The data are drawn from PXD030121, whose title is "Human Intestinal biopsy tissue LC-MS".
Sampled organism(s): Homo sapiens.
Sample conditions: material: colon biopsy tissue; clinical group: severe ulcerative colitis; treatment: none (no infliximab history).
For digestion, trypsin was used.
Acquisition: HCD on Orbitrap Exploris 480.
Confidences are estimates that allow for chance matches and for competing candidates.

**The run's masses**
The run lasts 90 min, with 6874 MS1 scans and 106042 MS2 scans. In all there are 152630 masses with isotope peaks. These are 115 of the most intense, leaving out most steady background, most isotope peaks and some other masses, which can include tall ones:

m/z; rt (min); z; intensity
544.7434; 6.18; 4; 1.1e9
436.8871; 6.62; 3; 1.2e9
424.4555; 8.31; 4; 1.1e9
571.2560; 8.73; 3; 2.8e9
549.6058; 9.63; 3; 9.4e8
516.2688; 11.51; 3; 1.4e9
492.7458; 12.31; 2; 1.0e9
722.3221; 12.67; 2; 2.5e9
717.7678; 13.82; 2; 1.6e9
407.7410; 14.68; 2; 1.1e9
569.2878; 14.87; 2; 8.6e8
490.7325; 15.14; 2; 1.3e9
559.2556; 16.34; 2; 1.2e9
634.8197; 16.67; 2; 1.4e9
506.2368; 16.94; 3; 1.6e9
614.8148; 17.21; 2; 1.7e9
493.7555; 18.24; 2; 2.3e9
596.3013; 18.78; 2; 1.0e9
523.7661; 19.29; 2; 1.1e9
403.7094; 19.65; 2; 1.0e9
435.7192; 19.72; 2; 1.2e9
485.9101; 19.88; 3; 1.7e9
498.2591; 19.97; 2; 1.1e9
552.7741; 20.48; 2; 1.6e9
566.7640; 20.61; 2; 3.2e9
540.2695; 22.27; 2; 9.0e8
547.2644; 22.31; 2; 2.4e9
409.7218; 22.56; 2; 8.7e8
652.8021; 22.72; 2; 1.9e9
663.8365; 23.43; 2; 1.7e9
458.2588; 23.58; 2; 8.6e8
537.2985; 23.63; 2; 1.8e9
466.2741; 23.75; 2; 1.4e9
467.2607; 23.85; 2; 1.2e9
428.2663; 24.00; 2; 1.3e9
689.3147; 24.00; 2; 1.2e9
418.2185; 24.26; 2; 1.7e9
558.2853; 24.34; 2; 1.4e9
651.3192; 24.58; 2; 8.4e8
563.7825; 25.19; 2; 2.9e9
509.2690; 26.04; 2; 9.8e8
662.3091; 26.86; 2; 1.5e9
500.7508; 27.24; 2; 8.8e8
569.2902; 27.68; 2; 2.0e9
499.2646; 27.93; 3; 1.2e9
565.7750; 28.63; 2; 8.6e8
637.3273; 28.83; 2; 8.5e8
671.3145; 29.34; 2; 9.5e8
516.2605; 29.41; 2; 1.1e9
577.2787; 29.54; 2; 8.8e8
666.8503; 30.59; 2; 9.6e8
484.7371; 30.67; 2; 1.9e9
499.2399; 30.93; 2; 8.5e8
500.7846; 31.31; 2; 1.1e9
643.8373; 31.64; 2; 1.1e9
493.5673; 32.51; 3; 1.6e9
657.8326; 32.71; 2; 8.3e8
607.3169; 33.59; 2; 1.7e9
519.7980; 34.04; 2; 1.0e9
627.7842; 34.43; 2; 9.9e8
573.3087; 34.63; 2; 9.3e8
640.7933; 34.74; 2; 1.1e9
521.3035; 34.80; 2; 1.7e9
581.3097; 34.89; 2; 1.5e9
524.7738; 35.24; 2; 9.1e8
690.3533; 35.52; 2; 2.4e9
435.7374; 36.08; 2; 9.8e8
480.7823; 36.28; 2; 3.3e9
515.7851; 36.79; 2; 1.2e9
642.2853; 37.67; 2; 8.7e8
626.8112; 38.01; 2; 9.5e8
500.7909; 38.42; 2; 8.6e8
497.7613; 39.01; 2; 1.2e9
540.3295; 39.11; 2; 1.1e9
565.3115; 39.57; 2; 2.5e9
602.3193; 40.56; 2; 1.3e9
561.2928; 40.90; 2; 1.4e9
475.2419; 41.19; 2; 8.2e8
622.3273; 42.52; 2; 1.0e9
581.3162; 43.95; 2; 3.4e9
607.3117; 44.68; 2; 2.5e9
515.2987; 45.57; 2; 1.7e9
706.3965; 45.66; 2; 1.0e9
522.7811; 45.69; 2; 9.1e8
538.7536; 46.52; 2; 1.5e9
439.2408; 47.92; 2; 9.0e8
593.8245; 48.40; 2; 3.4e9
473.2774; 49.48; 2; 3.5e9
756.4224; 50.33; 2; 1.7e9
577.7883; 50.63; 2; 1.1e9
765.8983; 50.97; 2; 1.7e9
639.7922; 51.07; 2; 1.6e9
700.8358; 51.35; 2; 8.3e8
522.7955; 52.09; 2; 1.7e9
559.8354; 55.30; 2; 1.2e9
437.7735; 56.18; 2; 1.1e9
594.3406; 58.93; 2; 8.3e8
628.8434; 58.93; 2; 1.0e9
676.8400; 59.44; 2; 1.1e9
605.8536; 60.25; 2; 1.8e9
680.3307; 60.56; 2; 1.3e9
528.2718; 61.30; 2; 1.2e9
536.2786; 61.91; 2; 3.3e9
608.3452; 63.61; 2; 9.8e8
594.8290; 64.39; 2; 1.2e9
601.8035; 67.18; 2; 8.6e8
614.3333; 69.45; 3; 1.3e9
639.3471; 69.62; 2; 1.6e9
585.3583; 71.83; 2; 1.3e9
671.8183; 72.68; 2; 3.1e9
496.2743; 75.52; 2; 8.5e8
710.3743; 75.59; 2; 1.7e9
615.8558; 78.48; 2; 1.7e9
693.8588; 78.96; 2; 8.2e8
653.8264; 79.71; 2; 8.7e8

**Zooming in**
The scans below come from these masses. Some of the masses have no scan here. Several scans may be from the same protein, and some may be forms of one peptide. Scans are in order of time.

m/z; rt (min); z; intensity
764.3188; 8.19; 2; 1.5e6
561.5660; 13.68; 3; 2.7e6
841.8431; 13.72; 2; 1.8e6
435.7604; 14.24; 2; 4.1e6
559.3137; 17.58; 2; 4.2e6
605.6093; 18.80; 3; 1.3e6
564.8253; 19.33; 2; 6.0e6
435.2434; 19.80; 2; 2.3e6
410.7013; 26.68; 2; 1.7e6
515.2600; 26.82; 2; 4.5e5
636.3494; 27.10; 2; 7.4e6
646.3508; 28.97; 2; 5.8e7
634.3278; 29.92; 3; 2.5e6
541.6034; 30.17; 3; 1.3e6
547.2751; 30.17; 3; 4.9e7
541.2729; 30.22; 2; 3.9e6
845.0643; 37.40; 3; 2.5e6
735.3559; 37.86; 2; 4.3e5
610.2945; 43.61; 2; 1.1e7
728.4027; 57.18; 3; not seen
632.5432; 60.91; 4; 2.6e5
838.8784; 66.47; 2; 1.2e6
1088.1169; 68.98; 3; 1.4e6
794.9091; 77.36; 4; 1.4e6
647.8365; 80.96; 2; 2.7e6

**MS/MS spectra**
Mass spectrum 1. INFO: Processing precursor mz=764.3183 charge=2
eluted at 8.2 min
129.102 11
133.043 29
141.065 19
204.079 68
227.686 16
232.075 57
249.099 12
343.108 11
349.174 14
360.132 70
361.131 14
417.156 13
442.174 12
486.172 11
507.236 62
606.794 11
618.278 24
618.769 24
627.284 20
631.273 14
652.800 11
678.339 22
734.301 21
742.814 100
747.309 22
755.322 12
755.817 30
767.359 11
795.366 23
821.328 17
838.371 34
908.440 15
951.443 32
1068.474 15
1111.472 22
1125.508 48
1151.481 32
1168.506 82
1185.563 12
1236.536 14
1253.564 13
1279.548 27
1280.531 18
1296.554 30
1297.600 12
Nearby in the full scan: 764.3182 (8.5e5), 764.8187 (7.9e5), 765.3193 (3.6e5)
Likeliest peptide: C(cam)AQGC(cam)IC(cam)K(carb)GTSDK
Conf.: fairly confident, 90%
From: Metallothionein-1X (MT1X, P80297)
Fragment annotation:
ion	m/z
y1-H2O	129.10
a1	133.04
a2	204.08
b2	232.08
b3-NH3	343.11
y3	349.17
b3	360.13
b4	417.16
y5	507.24
y6	678.34
precursor-H2O^2+	755.32
precursor-NH3^2+	755.82
y7	838.37
y8	951.44
y9	1111.47
y10-NH3	1151.48
y10	1168.51
y11-NH3	1279.55
y11	1296.55

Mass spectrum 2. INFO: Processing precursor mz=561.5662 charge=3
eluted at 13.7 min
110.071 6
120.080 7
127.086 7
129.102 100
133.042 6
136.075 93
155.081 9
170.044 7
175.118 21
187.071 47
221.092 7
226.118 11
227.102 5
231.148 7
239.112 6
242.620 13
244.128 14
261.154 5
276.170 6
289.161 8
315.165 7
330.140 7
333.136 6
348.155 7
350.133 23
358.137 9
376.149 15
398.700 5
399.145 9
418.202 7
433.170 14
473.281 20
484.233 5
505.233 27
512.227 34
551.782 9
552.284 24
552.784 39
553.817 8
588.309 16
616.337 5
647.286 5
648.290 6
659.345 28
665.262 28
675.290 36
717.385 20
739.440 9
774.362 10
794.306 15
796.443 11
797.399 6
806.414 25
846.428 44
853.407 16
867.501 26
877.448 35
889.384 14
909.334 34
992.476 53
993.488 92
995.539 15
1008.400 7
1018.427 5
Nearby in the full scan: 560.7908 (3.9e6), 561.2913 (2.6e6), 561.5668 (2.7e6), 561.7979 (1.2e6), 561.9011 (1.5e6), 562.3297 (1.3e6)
Likeliest peptide: HTC(cam)IYVDEC(cam)SENR
Conf.: confident, 99%
From: a variant or close relative of Nidogen-2 (NID2, Q14112)
Fragment annotation:
ion	m/z
imm H	110.07
imm C(cam)	133.04
imm Y	136.08
y1	175.12
b2	239.11
y2	289.16
y5^2+	333.14
b3	399.15
y3	418.20
a4	484.23
y4	505.23
b4	512.23
y5	665.26
b5	675.29
b6	774.36
y6	794.31
b7	889.38
y7	909.33
y8	1008.40
b8	1018.43

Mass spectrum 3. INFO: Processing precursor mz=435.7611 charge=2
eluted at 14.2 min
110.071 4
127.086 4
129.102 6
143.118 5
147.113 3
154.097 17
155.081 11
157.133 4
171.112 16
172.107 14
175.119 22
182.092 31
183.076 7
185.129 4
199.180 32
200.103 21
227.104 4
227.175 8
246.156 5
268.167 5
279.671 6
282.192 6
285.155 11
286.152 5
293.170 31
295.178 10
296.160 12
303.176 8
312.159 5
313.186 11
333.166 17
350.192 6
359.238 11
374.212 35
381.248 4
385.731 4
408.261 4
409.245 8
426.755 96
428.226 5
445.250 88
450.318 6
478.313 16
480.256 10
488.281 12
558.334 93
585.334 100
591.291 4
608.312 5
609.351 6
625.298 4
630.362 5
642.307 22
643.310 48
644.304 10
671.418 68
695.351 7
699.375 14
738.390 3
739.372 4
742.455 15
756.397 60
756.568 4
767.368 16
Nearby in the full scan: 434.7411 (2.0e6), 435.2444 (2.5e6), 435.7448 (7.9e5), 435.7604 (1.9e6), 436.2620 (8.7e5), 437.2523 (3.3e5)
Likeliest peptide: QAILAAQR
Conf.: confident, 99%
From: Endothelial differentiation-related factor 1 (EDF1, O60869)
Fragment annotation:
ion	m/z
internal-AI-CO	157.13
a2	172.11
y1	175.12
b2-H2O	182.09
b2-NH3	183.08
internal-AI	185.13
internal-IL-CO	199.18
b2	200.10
internal-IL	227.18
y5^2+	279.67
y2-NH3	286.15
b3-H2O	295.18
b3-NH3	296.16
y2	303.18
b3	313.19
y3	374.21
b4-H2O	408.26
b4-NH3	409.25
precursor-H2O^2+	426.76
y4-NH3	428.23
y4	445.25
y5	558.33
y6	671.42
y7	742.46

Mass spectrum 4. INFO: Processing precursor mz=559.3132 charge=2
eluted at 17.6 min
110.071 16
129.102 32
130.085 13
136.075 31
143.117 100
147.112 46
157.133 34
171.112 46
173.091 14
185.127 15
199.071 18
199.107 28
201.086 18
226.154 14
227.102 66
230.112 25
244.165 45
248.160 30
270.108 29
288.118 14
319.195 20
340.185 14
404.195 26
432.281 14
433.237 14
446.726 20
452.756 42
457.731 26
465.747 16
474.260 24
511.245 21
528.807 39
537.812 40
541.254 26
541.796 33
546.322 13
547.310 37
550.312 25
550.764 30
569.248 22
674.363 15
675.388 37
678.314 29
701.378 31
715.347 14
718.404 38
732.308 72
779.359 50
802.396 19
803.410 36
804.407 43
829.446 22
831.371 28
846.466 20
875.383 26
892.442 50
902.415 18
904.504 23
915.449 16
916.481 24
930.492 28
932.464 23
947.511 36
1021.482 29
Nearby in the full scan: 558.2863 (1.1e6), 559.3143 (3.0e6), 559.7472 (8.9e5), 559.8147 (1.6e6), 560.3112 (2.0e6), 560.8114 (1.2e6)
Likeliest peptide: GLTQK(carb)DLATK
Conf.: fairly confident, 90%
From: Endothelial differentiation-related factor 1 (EDF1, O60869)
Fragment annotation:
ion	m/z
y1-H2O	129.10
y1-NH3	130.09
a2	143.12
y1	147.11
b2	171.11
a3	244.17
y2	248.16
y3	319.20
y4	432.28
y8-NH3^2+	465.75
y8^2+	474.26
y5	547.31
precursor-H2O^2+	550.31
y6-NH3	701.38
y6	718.40
y7-NH3	829.45
y7	846.47
y8-NH3	930.49
y8	947.51

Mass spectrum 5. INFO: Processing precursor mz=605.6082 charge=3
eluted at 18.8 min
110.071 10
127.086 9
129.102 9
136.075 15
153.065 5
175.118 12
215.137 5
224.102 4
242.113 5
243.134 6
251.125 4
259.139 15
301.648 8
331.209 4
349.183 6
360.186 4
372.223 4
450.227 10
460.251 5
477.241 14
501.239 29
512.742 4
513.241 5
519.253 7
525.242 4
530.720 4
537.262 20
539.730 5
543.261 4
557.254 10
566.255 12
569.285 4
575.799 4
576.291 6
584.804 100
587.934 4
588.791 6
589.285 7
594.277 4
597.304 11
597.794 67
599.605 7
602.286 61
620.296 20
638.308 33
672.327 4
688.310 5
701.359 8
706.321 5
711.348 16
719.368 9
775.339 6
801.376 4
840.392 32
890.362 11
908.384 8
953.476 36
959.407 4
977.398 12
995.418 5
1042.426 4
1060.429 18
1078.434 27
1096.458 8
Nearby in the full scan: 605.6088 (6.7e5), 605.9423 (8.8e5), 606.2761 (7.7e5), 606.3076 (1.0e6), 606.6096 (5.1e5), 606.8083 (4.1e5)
Likeliest peptide: unassigned

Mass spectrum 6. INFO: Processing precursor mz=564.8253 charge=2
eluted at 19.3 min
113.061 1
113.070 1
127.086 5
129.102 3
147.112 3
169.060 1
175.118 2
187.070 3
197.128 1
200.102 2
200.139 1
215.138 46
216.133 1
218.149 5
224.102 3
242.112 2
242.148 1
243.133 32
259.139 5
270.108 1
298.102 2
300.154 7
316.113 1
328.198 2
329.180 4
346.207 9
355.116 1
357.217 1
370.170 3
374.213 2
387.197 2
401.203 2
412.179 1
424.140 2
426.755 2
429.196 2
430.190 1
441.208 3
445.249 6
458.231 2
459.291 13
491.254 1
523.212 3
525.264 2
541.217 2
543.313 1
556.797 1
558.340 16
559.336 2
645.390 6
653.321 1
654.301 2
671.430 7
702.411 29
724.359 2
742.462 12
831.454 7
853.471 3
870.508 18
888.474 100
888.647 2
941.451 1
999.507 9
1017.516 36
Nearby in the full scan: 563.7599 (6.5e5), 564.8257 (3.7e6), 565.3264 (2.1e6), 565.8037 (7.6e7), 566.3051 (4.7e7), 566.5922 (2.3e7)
Against scan 3, the neutral mass is about 258.13 Da heavier. The peaks in common include that scan's y1, y3, y4, y5 and y7. Shifted by that mass: that scan's b2 to 458.23 (b4 here).
Likeliest peptide: SK(carb)QAILAAQR
Conf.: leaning, 65%
Close rivals: (carb)-SKQAILAAQR, doubtful, 25%
Same sequence; the site is what is uncertain.
From: Endothelial differentiation-related factor 1 (EDF1, O60869)
Fragment annotation for the leading candidate:
ion	m/z
y1	175.12
b2-NH3	242.11
b2	259.14
b3-NH3	370.17
y3	374.21
b3	387.20
b4-NH3	441.21
y4	445.25
b4	458.23
y5	558.34
y7	742.46
y8-NH3	853.47
y8	870.51

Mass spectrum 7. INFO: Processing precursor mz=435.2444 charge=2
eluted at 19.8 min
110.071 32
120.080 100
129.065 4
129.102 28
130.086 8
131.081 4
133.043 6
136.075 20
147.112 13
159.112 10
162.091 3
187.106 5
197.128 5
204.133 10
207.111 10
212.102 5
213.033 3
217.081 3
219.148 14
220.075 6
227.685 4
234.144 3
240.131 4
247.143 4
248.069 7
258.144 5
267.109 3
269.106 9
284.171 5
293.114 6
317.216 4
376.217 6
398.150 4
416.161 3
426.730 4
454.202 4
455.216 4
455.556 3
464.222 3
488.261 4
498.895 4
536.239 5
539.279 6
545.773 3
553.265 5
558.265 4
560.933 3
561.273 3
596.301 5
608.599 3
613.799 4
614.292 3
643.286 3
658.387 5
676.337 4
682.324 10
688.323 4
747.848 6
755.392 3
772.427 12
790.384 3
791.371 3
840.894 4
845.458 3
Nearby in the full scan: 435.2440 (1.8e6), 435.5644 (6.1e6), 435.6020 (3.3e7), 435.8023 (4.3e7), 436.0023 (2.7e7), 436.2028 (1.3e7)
Likeliest peptide: PNNQVLGK
Conf.: confident, 99%
From: Endothelial differentiation-related factor 1 (EDF1, O60869)
Fragment annotation:
ion	m/z
y1-H2O	129.10
y1-NH3	130.09
y1	147.11
y2-NH3	187.11
y2	204.13
b2	212.10
y3	317.22
precursor-NH3^2+	426.73
b4	454.20
b5-NH3	536.24
b5	553.27
y6	658.39
y7-NH3	755.39
y7	772.43

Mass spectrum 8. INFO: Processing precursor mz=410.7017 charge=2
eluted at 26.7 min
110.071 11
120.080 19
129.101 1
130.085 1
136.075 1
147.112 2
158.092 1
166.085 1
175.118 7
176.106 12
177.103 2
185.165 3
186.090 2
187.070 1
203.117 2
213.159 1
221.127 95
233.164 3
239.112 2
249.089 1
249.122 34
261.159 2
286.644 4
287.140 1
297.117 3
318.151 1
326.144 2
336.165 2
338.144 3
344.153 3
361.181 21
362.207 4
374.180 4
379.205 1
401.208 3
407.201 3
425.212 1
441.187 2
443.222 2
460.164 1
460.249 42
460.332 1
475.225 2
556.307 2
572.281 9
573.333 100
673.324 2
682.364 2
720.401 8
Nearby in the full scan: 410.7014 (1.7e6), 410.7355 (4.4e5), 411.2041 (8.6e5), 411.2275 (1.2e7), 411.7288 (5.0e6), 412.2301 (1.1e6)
Likeliest peptide: FTPTHAF
Conf.: fairly confident, 95%
From: Nidogen-2 (NID2, Q14112)
Fragment annotation:
ion	m/z
imm H	110.07
imm F	120.08
y1	166.09
a2	221.13
internal-TH	239.11
b2	249.12
y5^2+	286.64
internal-PTH-H2O	318.15
internal-PTH	336.17
y3	374.18
internal-PTHA	407.20
y4	475.23
y5	572.28
y6	673.32

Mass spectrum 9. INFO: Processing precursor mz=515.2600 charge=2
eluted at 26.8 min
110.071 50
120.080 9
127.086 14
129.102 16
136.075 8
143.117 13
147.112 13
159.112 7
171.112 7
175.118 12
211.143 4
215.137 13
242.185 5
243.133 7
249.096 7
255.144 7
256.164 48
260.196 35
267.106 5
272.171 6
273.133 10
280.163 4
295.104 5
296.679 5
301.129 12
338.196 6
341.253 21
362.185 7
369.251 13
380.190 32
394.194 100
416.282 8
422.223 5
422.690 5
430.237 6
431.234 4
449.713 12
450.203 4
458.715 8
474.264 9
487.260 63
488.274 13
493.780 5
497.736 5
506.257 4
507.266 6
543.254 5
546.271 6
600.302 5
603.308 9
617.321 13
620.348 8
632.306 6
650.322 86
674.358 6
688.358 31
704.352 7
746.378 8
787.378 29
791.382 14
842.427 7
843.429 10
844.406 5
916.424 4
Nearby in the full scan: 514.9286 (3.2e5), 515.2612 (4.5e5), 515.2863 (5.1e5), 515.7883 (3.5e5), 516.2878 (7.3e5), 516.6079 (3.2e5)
Likeliest peptide: LEHYGGTPR
Conf.: confident, 99%
From: Nidogen-2 (NID2, Q14112)
Fragment annotation:
ion	m/z
imm H	110.07
imm Y	136.08
y1	175.12
a2	215.14
b2	243.13
internal-EH-H2O	249.10
y2-NH3	255.14
internal-EH	267.11
y2	272.17
internal-HY-CO	273.13
internal-HY	301.13
b3-H2O	362.19
b3	380.19
y7^2+	394.19
y4	430.24
y8-H2O^2+	449.71
y8-NH3^2+	450.20
y8^2+	458.72
y5	487.26
precursor-H2O^2+	506.26
b4	543.25
y6-H2O	632.31
y6	650.32
y7	787.38
y8	916.42

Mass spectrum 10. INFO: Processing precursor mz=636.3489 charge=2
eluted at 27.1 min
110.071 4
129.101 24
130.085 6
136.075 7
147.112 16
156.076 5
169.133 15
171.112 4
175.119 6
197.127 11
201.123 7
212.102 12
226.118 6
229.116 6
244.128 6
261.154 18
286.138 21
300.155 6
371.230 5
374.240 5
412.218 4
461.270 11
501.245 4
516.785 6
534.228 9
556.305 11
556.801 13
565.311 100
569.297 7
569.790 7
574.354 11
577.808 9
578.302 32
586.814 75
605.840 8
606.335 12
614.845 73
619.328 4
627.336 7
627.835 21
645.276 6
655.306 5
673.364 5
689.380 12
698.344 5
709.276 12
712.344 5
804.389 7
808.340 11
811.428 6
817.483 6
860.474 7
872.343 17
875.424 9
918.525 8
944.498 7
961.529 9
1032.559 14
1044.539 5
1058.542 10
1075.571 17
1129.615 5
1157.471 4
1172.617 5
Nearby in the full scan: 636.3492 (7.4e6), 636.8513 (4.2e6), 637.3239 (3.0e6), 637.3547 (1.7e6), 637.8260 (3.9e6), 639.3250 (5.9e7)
Likeliest peptide: VPNTK(carb)DLSLNK
Conf.: fairly confident, 85%
Close rivals: other, doubtful, 15%
From: Glutathione reductase, mitochondrial (GSR, P00390)
Fragment annotation:
ion	m/z
y1-H2O	129.10
y1-NH3	130.09
y1	147.11
a2	169.13
b2	197.13
internal-LS	201.12
internal-PN	212.10
internal-DL	229.12
y2-NH3	244.13
y2	261.15
y3	374.24
b4	412.22
y4	461.27
b5-H2O	565.31
y5	574.35
y10-H2O^2+	577.81
y10-NH3^2+	578.30
y10^2+	586.81
precursor-NH3^2+	627.84
y6	689.38
b6	698.34
b7	811.43
y7	860.47
y8-NH3	944.50
y8	961.53
y9-NH3	1058.54
y9	1075.57
y10	1172.62

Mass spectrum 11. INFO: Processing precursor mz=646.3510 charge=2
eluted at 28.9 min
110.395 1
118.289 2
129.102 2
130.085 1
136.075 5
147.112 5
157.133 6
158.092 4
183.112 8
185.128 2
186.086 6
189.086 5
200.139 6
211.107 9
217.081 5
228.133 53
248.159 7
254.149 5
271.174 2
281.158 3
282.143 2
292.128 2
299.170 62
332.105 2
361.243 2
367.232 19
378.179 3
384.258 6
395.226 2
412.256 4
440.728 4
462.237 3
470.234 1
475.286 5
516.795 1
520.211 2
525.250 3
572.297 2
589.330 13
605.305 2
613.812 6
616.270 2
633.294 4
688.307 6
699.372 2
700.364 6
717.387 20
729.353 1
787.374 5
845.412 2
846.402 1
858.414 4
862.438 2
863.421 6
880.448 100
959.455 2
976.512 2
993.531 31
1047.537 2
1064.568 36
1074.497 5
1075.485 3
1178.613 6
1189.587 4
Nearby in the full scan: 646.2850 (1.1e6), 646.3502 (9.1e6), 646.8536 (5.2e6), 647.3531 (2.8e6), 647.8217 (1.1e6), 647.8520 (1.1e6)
Likeliest peptide: LNAIYQNNLTK
Conf.: confident, 99%
From: Glutathione reductase, mitochondrial (GSR, P00390)
Fragment annotation:
ion	m/z
y1-H2O	129.10
y1-NH3	130.09
imm Y	136.08
y1	147.11
internal-AI-CO	157.13
internal-NA-CO	158.09
internal-AI	185.13
internal-NA	186.09
a2	200.14
b2-NH3	211.11
b2	228.13
y2	248.16
a3	271.17
b3-H2O	281.16
b3-NH3	282.14
internal-YQ	292.13
b3	299.17
y3	361.24
a4	384.26
b4-NH3	395.23
b4	412.26
y7^2+	440.73
internal-NAIY	462.24
internal-QNNL	470.23
y4	475.29
internal-YQNN	520.21
y5-NH3	572.30
y5	589.33
y6-H2O	699.37
y6-NH3	700.36
y6	717.39
y7-H2O	862.44
y7-NH3	863.42
y7	880.45
y8-NH3	976.51
y8	993.53
y9-NH3	1047.54
y9	1064.57
y10	1178.61

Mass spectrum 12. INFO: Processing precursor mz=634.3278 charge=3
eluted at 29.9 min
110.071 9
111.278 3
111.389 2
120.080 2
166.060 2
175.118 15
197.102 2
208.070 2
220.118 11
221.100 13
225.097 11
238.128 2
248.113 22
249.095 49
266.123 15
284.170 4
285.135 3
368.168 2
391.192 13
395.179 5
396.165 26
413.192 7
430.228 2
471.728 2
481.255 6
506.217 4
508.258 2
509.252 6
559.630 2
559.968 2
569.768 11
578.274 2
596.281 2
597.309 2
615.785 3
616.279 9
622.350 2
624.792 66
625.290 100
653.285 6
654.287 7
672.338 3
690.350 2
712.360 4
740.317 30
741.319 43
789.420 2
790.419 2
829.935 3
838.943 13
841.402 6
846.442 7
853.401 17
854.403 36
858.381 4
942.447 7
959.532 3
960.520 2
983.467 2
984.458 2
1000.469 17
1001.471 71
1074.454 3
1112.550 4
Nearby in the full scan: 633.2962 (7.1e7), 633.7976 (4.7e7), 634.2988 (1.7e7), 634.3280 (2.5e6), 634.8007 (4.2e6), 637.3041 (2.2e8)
Likeliest peptide: SHPPIGTVGLTEDEAIHK
Conf.: fairly confident, 90%
From: Glutathione reductase, mitochondrial (GSR, P00390)
Fragment annotation:
ion	m/z
imm H	110.07
a2	197.10
b2	225.10
y2	284.17
y8^2+	471.73
y16^3+	559.63
y16^3+ iso1	559.97
y11-H2O^2+	597.31
b7-H2O	672.34
b7	690.35
y6	712.36
b8	789.42
y15^2+	790.42
y16-H2O^2+	829.94
y16^2+	838.94
y7	841.40
b9	846.44
y8	942.45
b10	959.53
y10	1112.55

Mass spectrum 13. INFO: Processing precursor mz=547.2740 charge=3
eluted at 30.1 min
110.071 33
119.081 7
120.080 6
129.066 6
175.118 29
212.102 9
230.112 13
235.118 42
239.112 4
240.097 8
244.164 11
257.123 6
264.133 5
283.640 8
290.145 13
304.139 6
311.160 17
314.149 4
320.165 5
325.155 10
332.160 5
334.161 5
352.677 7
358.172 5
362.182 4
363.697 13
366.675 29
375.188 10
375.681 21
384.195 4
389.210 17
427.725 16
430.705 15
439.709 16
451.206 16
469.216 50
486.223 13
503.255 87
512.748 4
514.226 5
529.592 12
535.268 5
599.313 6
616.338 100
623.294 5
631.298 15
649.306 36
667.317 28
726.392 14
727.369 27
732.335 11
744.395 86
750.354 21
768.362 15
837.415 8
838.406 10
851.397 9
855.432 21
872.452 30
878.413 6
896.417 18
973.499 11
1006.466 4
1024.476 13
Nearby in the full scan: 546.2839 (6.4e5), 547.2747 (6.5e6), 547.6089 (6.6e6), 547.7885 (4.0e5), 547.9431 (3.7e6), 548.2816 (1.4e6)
Likeliest peptide: HPSFPTTQQLNVDR
Conf.: confident, 99%
From: Nidogen-2 (NID2, Q14112)
Fragment annotation:
ion	m/z
imm H	110.07
imm F	120.08
y1	175.12
internal-TQ-H2O	212.10
internal-TQ	230.11
b2	235.12
internal-QQ	257.12
b5^2+	283.64
y2	290.15
b3-H2O	304.14
internal-PSF-H2O	314.15
b6-H2O^2+	325.16
internal-PSF	332.16
b6^2+	334.16
internal-TQQ	358.17
y6-H2O^2+	363.70
b7-H2O^2+	375.68
y3	389.21
y7-H2O^2+	427.73
b8-H2O^2+	439.71
b4-H2O	451.21
b4	469.22
y4-NH3	486.22
y4	503.26
b9^2+	512.75
y5-NH3	599.31
y5	616.34
b6-H2O	649.31
b6	667.32
y6-H2O	726.39
y6-NH3	727.37
y6	744.40
b7-H2O	750.35
b7	768.36
y7-NH3	855.43
y7	872.45
b8-H2O	878.41
b8	896.42
y8	973.50
b9-H2O	1006.47
b9	1024.48

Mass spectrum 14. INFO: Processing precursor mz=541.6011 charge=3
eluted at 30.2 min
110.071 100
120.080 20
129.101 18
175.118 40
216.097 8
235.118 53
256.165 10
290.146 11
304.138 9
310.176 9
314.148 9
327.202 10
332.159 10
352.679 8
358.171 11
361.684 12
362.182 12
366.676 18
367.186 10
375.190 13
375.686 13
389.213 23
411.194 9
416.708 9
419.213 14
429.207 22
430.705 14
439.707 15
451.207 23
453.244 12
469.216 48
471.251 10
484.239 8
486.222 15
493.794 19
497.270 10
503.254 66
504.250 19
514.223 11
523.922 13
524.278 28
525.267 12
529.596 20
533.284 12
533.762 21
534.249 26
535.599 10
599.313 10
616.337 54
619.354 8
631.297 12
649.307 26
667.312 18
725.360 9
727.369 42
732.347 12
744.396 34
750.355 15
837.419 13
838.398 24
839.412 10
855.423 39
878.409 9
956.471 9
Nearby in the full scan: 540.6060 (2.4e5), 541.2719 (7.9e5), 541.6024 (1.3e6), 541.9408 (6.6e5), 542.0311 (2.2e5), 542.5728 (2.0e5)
Likeliest peptide: HPSFPTTQQ(-nh3)LNVDR
Conf.: tentative, 45%
Close rivals: HPSFPTTQ(-nh3)QLNVDR, doubtful, 25%; other, doubtful, 30%
Same sequence; the site is what is uncertain.
From: Nidogen-2 (NID2, Q14112), if the peptide is right
Fragment annotation for the leading candidate:
ion	m/z
imm H	110.07
imm F	120.08
y1	175.12
b2	235.12
y2	290.15
b3-H2O	304.14
internal-PSF-H2O	314.15
internal-LNV	327.20
internal-PSF	332.16
y3	389.21
y7-H2O^2+	419.21
b8-H2O^2+	439.71
b4-H2O	451.21
b4	469.22
y4-NH3	486.22
y4	503.25
precursor-H2O^3+	535.60
y5-NH3	599.31
y5	616.34
b6-H2O	649.31
b6	667.31
y6	727.37
b7-H2O	750.36
y7-H2O	837.42
y7-NH3	838.40
y7	855.42
b8-H2O	878.41
y8	956.47

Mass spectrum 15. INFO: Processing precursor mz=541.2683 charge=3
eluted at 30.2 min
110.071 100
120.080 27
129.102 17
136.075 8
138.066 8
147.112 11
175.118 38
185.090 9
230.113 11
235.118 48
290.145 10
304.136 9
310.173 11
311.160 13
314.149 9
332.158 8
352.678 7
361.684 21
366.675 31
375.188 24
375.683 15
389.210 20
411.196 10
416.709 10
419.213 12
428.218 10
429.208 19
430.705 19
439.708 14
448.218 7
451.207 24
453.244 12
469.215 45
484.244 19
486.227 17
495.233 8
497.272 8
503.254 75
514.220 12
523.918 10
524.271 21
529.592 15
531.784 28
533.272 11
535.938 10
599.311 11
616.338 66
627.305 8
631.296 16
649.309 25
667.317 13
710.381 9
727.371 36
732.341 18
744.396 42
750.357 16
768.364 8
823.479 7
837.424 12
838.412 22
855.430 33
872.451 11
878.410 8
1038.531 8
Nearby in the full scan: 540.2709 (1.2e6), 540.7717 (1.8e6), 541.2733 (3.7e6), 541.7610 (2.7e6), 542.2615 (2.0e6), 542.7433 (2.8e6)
Likeliest peptide: HPSFPTT(-h2o)QQLNVDR
Conf.: tentative, 45%
Close rivals: HPSFPT(-h2o)TQQLNVDR, tentative, 40%
Same sequence; the site is what is uncertain.
From: Nidogen-2 (NID2, Q14112)
Fragment annotation for the leading candidate:
ion	m/z
imm H	110.07
imm F	120.08
y1	175.12
internal-PS	185.09
b2	235.12
y2	290.15
b3-H2O	304.14
internal-PSF-H2O	314.15
internal-PSF	332.16
b7-H2O^2+	366.68
b7^2+	375.68
y3	389.21
y7-NH3^2+	428.22
internal-PSFP	429.21
b8-H2O^2+	430.71
b8^2+	439.71
b4-H2O	451.21
internal-T(-h2o)QQL	453.24
b4	469.22
y4-NH3	486.23
y4	503.25
y5-NH3	599.31
y5	616.34
b6-H2O	649.31
b6	667.32
y6-NH3	727.37
b7-H2O	732.34
y6	744.40
b7	750.36
y7-NH3	855.43
y7	872.45
b8	878.41
y9-H2O	1038.53

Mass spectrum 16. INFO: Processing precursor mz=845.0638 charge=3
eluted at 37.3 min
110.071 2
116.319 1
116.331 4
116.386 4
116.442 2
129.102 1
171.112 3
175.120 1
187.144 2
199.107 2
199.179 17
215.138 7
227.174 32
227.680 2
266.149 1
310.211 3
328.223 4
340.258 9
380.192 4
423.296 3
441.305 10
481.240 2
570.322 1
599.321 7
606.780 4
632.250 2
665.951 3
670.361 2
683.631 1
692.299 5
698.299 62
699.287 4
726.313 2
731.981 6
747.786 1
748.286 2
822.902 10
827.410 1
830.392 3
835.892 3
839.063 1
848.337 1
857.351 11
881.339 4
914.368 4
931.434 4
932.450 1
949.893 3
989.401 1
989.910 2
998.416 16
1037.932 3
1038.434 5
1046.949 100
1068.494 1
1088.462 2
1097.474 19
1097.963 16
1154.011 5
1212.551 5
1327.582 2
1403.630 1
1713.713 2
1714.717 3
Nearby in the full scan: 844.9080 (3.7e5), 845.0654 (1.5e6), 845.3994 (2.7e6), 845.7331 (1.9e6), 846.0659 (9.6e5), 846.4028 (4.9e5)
Likeliest peptide: ILITPPANPC(cam)EDGSHTC(cam)APAGQAR
Conf.: confident, 99%
From: Nidogen-2 (NID2, Q14112)
Fragment annotation:
ion	m/z
imm H	110.07
internal-TP-CO	171.11
y1	175.12
internal-IT-CO	187.14
internal-TP	199.11
a2	199.18
internal-IT	215.14
b2	227.17
internal-PPA	266.15
internal-LIT-H2O	310.21
internal-LIT	328.22
b3	340.26
internal-PPAN	380.19
b4-H2O	423.30
b4	441.31
y6	599.32
y12^2+	606.78
y7	670.36
y21^3+	731.98
y8	830.39
precursor-H2O^3+	839.06
y16-H2O^2+	848.34
y16^2+	857.35
y17^2+	914.37
y9	931.43
y18^2+	949.89
y19-H2O^2+	989.40
y19-NH3^2+	989.91
y19^2+	998.42
y20-H2O^2+	1037.93
y20-NH3^2+	1038.43
y20^2+	1046.95
y10	1068.49
y21-H2O^2+	1088.46
y21^2+	1097.47
y22^2+	1154.01
y12	1212.55
y13	1327.58
y16	1713.71
y16 iso1	1714.72

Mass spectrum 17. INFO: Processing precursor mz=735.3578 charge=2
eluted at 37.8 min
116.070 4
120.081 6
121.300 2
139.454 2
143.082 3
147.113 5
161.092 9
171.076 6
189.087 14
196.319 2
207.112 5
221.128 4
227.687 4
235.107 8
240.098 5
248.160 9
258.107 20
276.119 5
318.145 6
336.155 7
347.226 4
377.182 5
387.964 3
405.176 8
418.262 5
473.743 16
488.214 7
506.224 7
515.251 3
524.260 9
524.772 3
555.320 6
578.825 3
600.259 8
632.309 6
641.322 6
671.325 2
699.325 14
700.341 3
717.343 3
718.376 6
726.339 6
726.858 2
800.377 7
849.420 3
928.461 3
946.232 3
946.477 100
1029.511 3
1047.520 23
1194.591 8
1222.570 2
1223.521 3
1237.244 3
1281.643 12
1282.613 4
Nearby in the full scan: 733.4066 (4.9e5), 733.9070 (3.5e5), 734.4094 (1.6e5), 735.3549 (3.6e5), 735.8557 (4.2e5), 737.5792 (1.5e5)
Likeliest peptide: STSFTPMYHAVTK
Conf.: confident, 99%
From: Glutathione reductase, mitochondrial (GSR, P00390)
Fragment annotation:
ion	m/z
imm F	120.08
y1	147.11
a2	161.09
b2-H2O	171.08
b2	189.09
internal-SF-CO	207.11
internal-SF	235.11
y2	248.16
b3-H2O	258.11
b3	276.12
internal-TSF-H2O	318.15
internal-TSF	336.16
y3	347.23
b4-H2O	405.18
y4	418.26
y8^2+	473.74
b5-H2O	506.22
y9^2+	524.26
y5	555.32
internal-PMYHA	600.26
y11-H2O^2+	632.31
y11^2+	641.32
internal-PMYHAV	699.33
y6	718.38
precursor-H2O^2+	726.34
precursor-NH3^2+	726.86
y7	849.42
y8-H2O	928.46
y8	946.48
y9-H2O	1029.51
y9	1047.52
y10	1194.59
b11	1222.57
y11	1281.64

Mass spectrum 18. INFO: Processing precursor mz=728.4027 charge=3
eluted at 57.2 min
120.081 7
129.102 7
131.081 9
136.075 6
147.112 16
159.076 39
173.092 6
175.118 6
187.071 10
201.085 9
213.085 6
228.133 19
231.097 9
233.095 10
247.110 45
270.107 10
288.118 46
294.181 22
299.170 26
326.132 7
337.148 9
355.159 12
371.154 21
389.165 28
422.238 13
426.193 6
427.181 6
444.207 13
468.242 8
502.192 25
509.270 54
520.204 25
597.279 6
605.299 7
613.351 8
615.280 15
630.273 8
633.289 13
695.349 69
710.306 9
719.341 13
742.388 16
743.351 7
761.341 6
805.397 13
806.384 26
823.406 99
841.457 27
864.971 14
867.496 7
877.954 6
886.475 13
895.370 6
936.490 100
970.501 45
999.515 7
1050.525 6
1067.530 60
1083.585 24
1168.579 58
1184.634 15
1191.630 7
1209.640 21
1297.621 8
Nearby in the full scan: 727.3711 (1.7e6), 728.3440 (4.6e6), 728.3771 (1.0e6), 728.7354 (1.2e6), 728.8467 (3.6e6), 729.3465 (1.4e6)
Likeliest peptide: unassigned

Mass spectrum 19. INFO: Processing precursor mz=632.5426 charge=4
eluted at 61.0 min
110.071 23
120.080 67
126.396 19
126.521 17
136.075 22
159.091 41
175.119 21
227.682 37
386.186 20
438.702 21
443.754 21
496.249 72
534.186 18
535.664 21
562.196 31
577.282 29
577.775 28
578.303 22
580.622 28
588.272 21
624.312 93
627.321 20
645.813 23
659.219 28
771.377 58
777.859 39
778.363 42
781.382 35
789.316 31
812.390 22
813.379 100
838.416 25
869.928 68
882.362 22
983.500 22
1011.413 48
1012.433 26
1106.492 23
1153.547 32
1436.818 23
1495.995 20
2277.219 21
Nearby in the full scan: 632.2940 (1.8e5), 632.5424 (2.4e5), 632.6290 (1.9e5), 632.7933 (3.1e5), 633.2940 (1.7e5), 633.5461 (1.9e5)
Likeliest peptide: WDEMNILATYHPADKDYGLM(ox)K
Conf.: fairly confident, 90%
From: Protein phosphatase inhibitor 2 (PPP1R2, P41236)
Fragment annotation:
ion	m/z
imm H	110.07
imm Y	136.08
imm W	159.09
b4	562.20
y10^2+	577.28
y5	627.32
y11^2+	645.81
b5-NH3	659.22
y13^2+	777.86
y13^2+ iso1	778.36
y14-CH4SO^2+	781.38
b6	789.32
y14^2+	813.38
y15^2+	869.93
y17^2+	983.50
y10	1153.55

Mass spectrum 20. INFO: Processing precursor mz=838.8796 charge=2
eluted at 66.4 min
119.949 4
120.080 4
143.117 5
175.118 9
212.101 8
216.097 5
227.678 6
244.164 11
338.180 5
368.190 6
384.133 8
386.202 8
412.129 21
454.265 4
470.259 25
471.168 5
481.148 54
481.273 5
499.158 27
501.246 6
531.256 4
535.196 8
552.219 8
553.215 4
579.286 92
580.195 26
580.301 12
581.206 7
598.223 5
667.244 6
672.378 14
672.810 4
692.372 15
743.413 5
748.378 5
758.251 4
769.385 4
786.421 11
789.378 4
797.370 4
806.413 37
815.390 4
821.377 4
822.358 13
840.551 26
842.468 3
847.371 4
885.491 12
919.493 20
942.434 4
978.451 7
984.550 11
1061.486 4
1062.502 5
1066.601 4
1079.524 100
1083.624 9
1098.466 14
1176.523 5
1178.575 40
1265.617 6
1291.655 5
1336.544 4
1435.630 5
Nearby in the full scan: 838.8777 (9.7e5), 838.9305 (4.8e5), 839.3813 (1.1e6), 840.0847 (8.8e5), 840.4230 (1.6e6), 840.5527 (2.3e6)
Likeliest peptide: C(cam)GPN(-nh3)SVC(cam)INLPGSYR
Conf.: leaning, 70%
Close rivals: other, doubtful, 30%
From: Nidogen-2 (NID2, Q14112), if the peptide is right
Fragment annotation:
ion	m/z
y1	175.12
y2	338.18
a4	384.13
b4	412.13
b5-H2O	481.15
b5	499.16
internal-C(cam)INL	501.25
y9-H2O^2+	531.26
y5	579.29
b6-NH3	581.21
b6	598.22
y12-H2O^2+	672.81
y6	692.37
b7	758.25
y7-NH3	789.38
y7	806.41
y8	919.49
y9-NH3	1062.50
y9	1079.52
b10	1098.47
y11	1265.62

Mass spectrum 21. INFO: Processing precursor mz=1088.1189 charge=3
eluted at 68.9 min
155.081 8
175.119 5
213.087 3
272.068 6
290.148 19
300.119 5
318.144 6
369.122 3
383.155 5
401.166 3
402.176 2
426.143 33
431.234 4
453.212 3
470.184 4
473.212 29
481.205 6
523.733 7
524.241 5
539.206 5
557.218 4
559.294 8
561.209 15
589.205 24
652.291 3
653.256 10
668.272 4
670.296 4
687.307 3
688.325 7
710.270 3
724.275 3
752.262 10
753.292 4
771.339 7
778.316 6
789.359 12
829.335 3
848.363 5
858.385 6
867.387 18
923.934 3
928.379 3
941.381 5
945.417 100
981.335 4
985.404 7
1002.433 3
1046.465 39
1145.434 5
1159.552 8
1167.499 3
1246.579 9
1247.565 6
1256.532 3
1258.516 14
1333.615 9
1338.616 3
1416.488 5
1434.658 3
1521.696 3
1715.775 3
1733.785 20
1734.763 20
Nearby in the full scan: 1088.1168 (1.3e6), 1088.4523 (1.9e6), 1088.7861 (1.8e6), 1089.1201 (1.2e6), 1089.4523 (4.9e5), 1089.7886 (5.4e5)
Likeliest peptide: C(cam)Q(-nh3)PGYYGDGFQC(cam)IPDSTSSLTPC(cam)EQQQR
Conf.: leaning, 70%
Close rivals: other, doubtful, 30%
From: Nidogen-2 (NID2, Q14112), if the peptide is right
Fragment annotation:
ion	m/z
internal-PG	155.08
y1	175.12
internal-PD	213.09
b2	272.07
internal-PDS	300.12
internal-PGY	318.14
b3	369.12
internal-PDST	401.17
internal-QC(cam)I	402.18
b4	426.14
y3	431.23
y7^2+	473.21
internal-PGYY	481.21
y8^2+	523.73
y4	559.29
a5	561.21
b5	589.21
internal-PGYYGD	653.26
a6	724.28
b6	752.26
y6	848.36
y15-H2O^2+	858.39
y15^2+	867.39
y16^2+	923.93
y7-NH3	928.38
y7	945.42
b9	981.34
y8	1046.47
y9	1159.55
y10	1246.58
y11	1333.62
b12	1416.49
y12	1434.66
y13	1521.70
y15-H2O	1715.78
y15	1733.79

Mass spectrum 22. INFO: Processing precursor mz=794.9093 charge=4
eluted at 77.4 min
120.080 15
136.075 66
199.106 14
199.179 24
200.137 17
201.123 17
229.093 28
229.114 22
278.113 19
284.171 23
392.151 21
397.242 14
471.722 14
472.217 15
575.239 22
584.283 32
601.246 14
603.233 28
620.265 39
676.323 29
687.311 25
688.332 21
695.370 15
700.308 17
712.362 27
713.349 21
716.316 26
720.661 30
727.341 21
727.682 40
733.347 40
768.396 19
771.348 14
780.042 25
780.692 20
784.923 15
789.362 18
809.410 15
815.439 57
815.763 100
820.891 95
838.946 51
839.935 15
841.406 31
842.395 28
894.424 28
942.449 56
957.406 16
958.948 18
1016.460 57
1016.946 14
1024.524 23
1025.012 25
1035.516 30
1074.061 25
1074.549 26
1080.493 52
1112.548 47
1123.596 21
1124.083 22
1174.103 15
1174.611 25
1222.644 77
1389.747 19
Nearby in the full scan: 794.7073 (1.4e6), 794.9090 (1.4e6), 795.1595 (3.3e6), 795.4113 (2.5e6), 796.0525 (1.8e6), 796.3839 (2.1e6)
Relative to scan 12, the neutral mass is about 1275.65 Da heavier. The peaks in common include that scan's y2, y6, y7, y8, y8^2+, y10 and y16^2+.
Likeliest peptide: LDYNNIPTVVFSHPPIGTVGLTEDEAIHK
Conf.: fairly confident, 90%
From: Glutathione reductase, mitochondrial (GSR, P00390)
Fragment annotation:
ion	m/z
imm F	120.08
imm Y	136.08
a2	201.12
b2	229.11
y2	284.17
internal-PTVV	397.24
y8^2+	471.72
b5-NH3	603.23
b5	620.27
y6	712.36
b6-NH3	716.32
b6	733.35
y23^3+	815.44
y16^2+	838.95
y7	841.41
y8	942.45
y19^2+	1024.52
y20^2+	1074.06
y10	1112.55
y21^2+	1123.60
y22^2+	1174.10
y22^2+ iso1	1174.61
y23^2+	1222.64

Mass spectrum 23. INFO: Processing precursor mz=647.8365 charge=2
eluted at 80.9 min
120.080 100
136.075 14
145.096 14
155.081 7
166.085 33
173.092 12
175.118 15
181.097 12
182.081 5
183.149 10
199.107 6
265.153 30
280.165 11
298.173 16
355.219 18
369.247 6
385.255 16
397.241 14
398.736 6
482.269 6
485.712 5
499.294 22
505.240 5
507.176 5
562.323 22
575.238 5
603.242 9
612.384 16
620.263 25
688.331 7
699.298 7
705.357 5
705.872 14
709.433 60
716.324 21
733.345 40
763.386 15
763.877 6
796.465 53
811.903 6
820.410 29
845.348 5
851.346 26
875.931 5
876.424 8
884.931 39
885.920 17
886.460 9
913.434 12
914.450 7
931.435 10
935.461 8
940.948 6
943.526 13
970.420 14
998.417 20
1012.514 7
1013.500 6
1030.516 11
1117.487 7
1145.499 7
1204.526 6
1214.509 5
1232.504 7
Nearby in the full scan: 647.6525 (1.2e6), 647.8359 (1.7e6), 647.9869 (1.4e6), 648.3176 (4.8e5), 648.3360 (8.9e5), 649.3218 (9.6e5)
Likeliest peptide: LDYNNIPTVVF
Conf.: confident, 99%
From: Glutathione reductase, mitochondrial (GSR, P00390)
Fragment annotation:
ion	m/z
imm F	120.08
imm Y	136.08
y1	166.09
y2	265.15
internal-PTV-H2O	280.17
internal-PTV	298.17
internal-PTVV	397.24
internal-YNNI	505.24
y5	562.32
b5-NH3	603.24
b5	620.26
a6	705.36
b6-NH3	716.32
b6	733.35
y8-NH3	886.46
b8-H2O	913.43
b8	931.44
b9-H2O	1012.51
b9-NH3	1013.50
b9	1030.52

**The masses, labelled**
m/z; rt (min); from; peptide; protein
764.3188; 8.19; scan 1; C(cam)AQGC(cam)IC(cam)K(carb)GTSDK; MT1X
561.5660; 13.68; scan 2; HTC(cam)IYVDEC(cam)SENR; a variant or close relative of NID2
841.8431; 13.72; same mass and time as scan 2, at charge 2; HTC(cam)IYVDEC(cam)SENR; a variant or close relative of NID2
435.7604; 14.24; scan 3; QAILAAQR; EDF1
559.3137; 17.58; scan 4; GLTQK(carb)DLATK; EDF1
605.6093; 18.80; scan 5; unknown; -
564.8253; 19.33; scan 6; SK(carb)QAILAAQR (site uncertain); EDF1
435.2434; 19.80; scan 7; PNNQVLGK; EDF1
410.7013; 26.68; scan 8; FTPTHAF; NID2
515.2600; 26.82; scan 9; LEHYGGTPR; NID2
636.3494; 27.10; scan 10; VPNTK(carb)DLSLNK; GSR
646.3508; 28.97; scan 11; LNAIYQNNLTK; GSR
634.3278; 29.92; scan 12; SHPPIGTVGLTEDEAIHK; GSR
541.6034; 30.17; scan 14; HPSFPTTQQ(-nh3)LNVDR (only a guess); NID2, if the peptide is right
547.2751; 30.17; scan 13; HPSFPTTQQLNVDR; NID2
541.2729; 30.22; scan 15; HPSFPTT(-h2o)QQLNVDR (site uncertain); NID2
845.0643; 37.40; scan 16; ILITPPANPC(cam)EDGSHTC(cam)APAGQAR; NID2
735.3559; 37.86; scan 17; STSFTPMYHAVTK; GSR
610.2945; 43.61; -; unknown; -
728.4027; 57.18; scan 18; unknown; -
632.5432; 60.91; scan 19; WDEMNILATYHPADKDYGLM(ox)K; PPP1R2
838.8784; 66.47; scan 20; C(cam)GPN(-nh3)SVC(cam)INLPGSYR (uncertain); NID2, if the peptide is right
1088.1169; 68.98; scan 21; C(cam)Q(-nh3)PGYYGDGFQC(cam)IPDSTSSLTPC(cam)EQQQR (uncertain); NID2, if the peptide is right
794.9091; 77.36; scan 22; LDYNNIPTVVFSHPPIGTVGLTEDEAIHK; GSR
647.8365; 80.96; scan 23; LDYNNIPTVVF; GSR

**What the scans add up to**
- Scans 2, 8, 9, 13, 15 and 16: 5 peptides of Nidogen-2 (NID2, Q14112) or of its close relatives. Scans 14, 20 and 21 may belong here too.
- Scans 3, 4, 6 and 7: 4 peptides of Endothelial differentiation-related factor 1 (EDF1, O60869). These scans cover residues 24-33, 89-98 and 116-123 of its 148 residues.
- Scans 10, 11, 12, 17, 22 and 23: 6 peptides of Glutathione reductase, mitochondrial (GSR, P00390). These scans cover residues 154-164, 336-346, 406-434 and 444-456 of its 522 residues.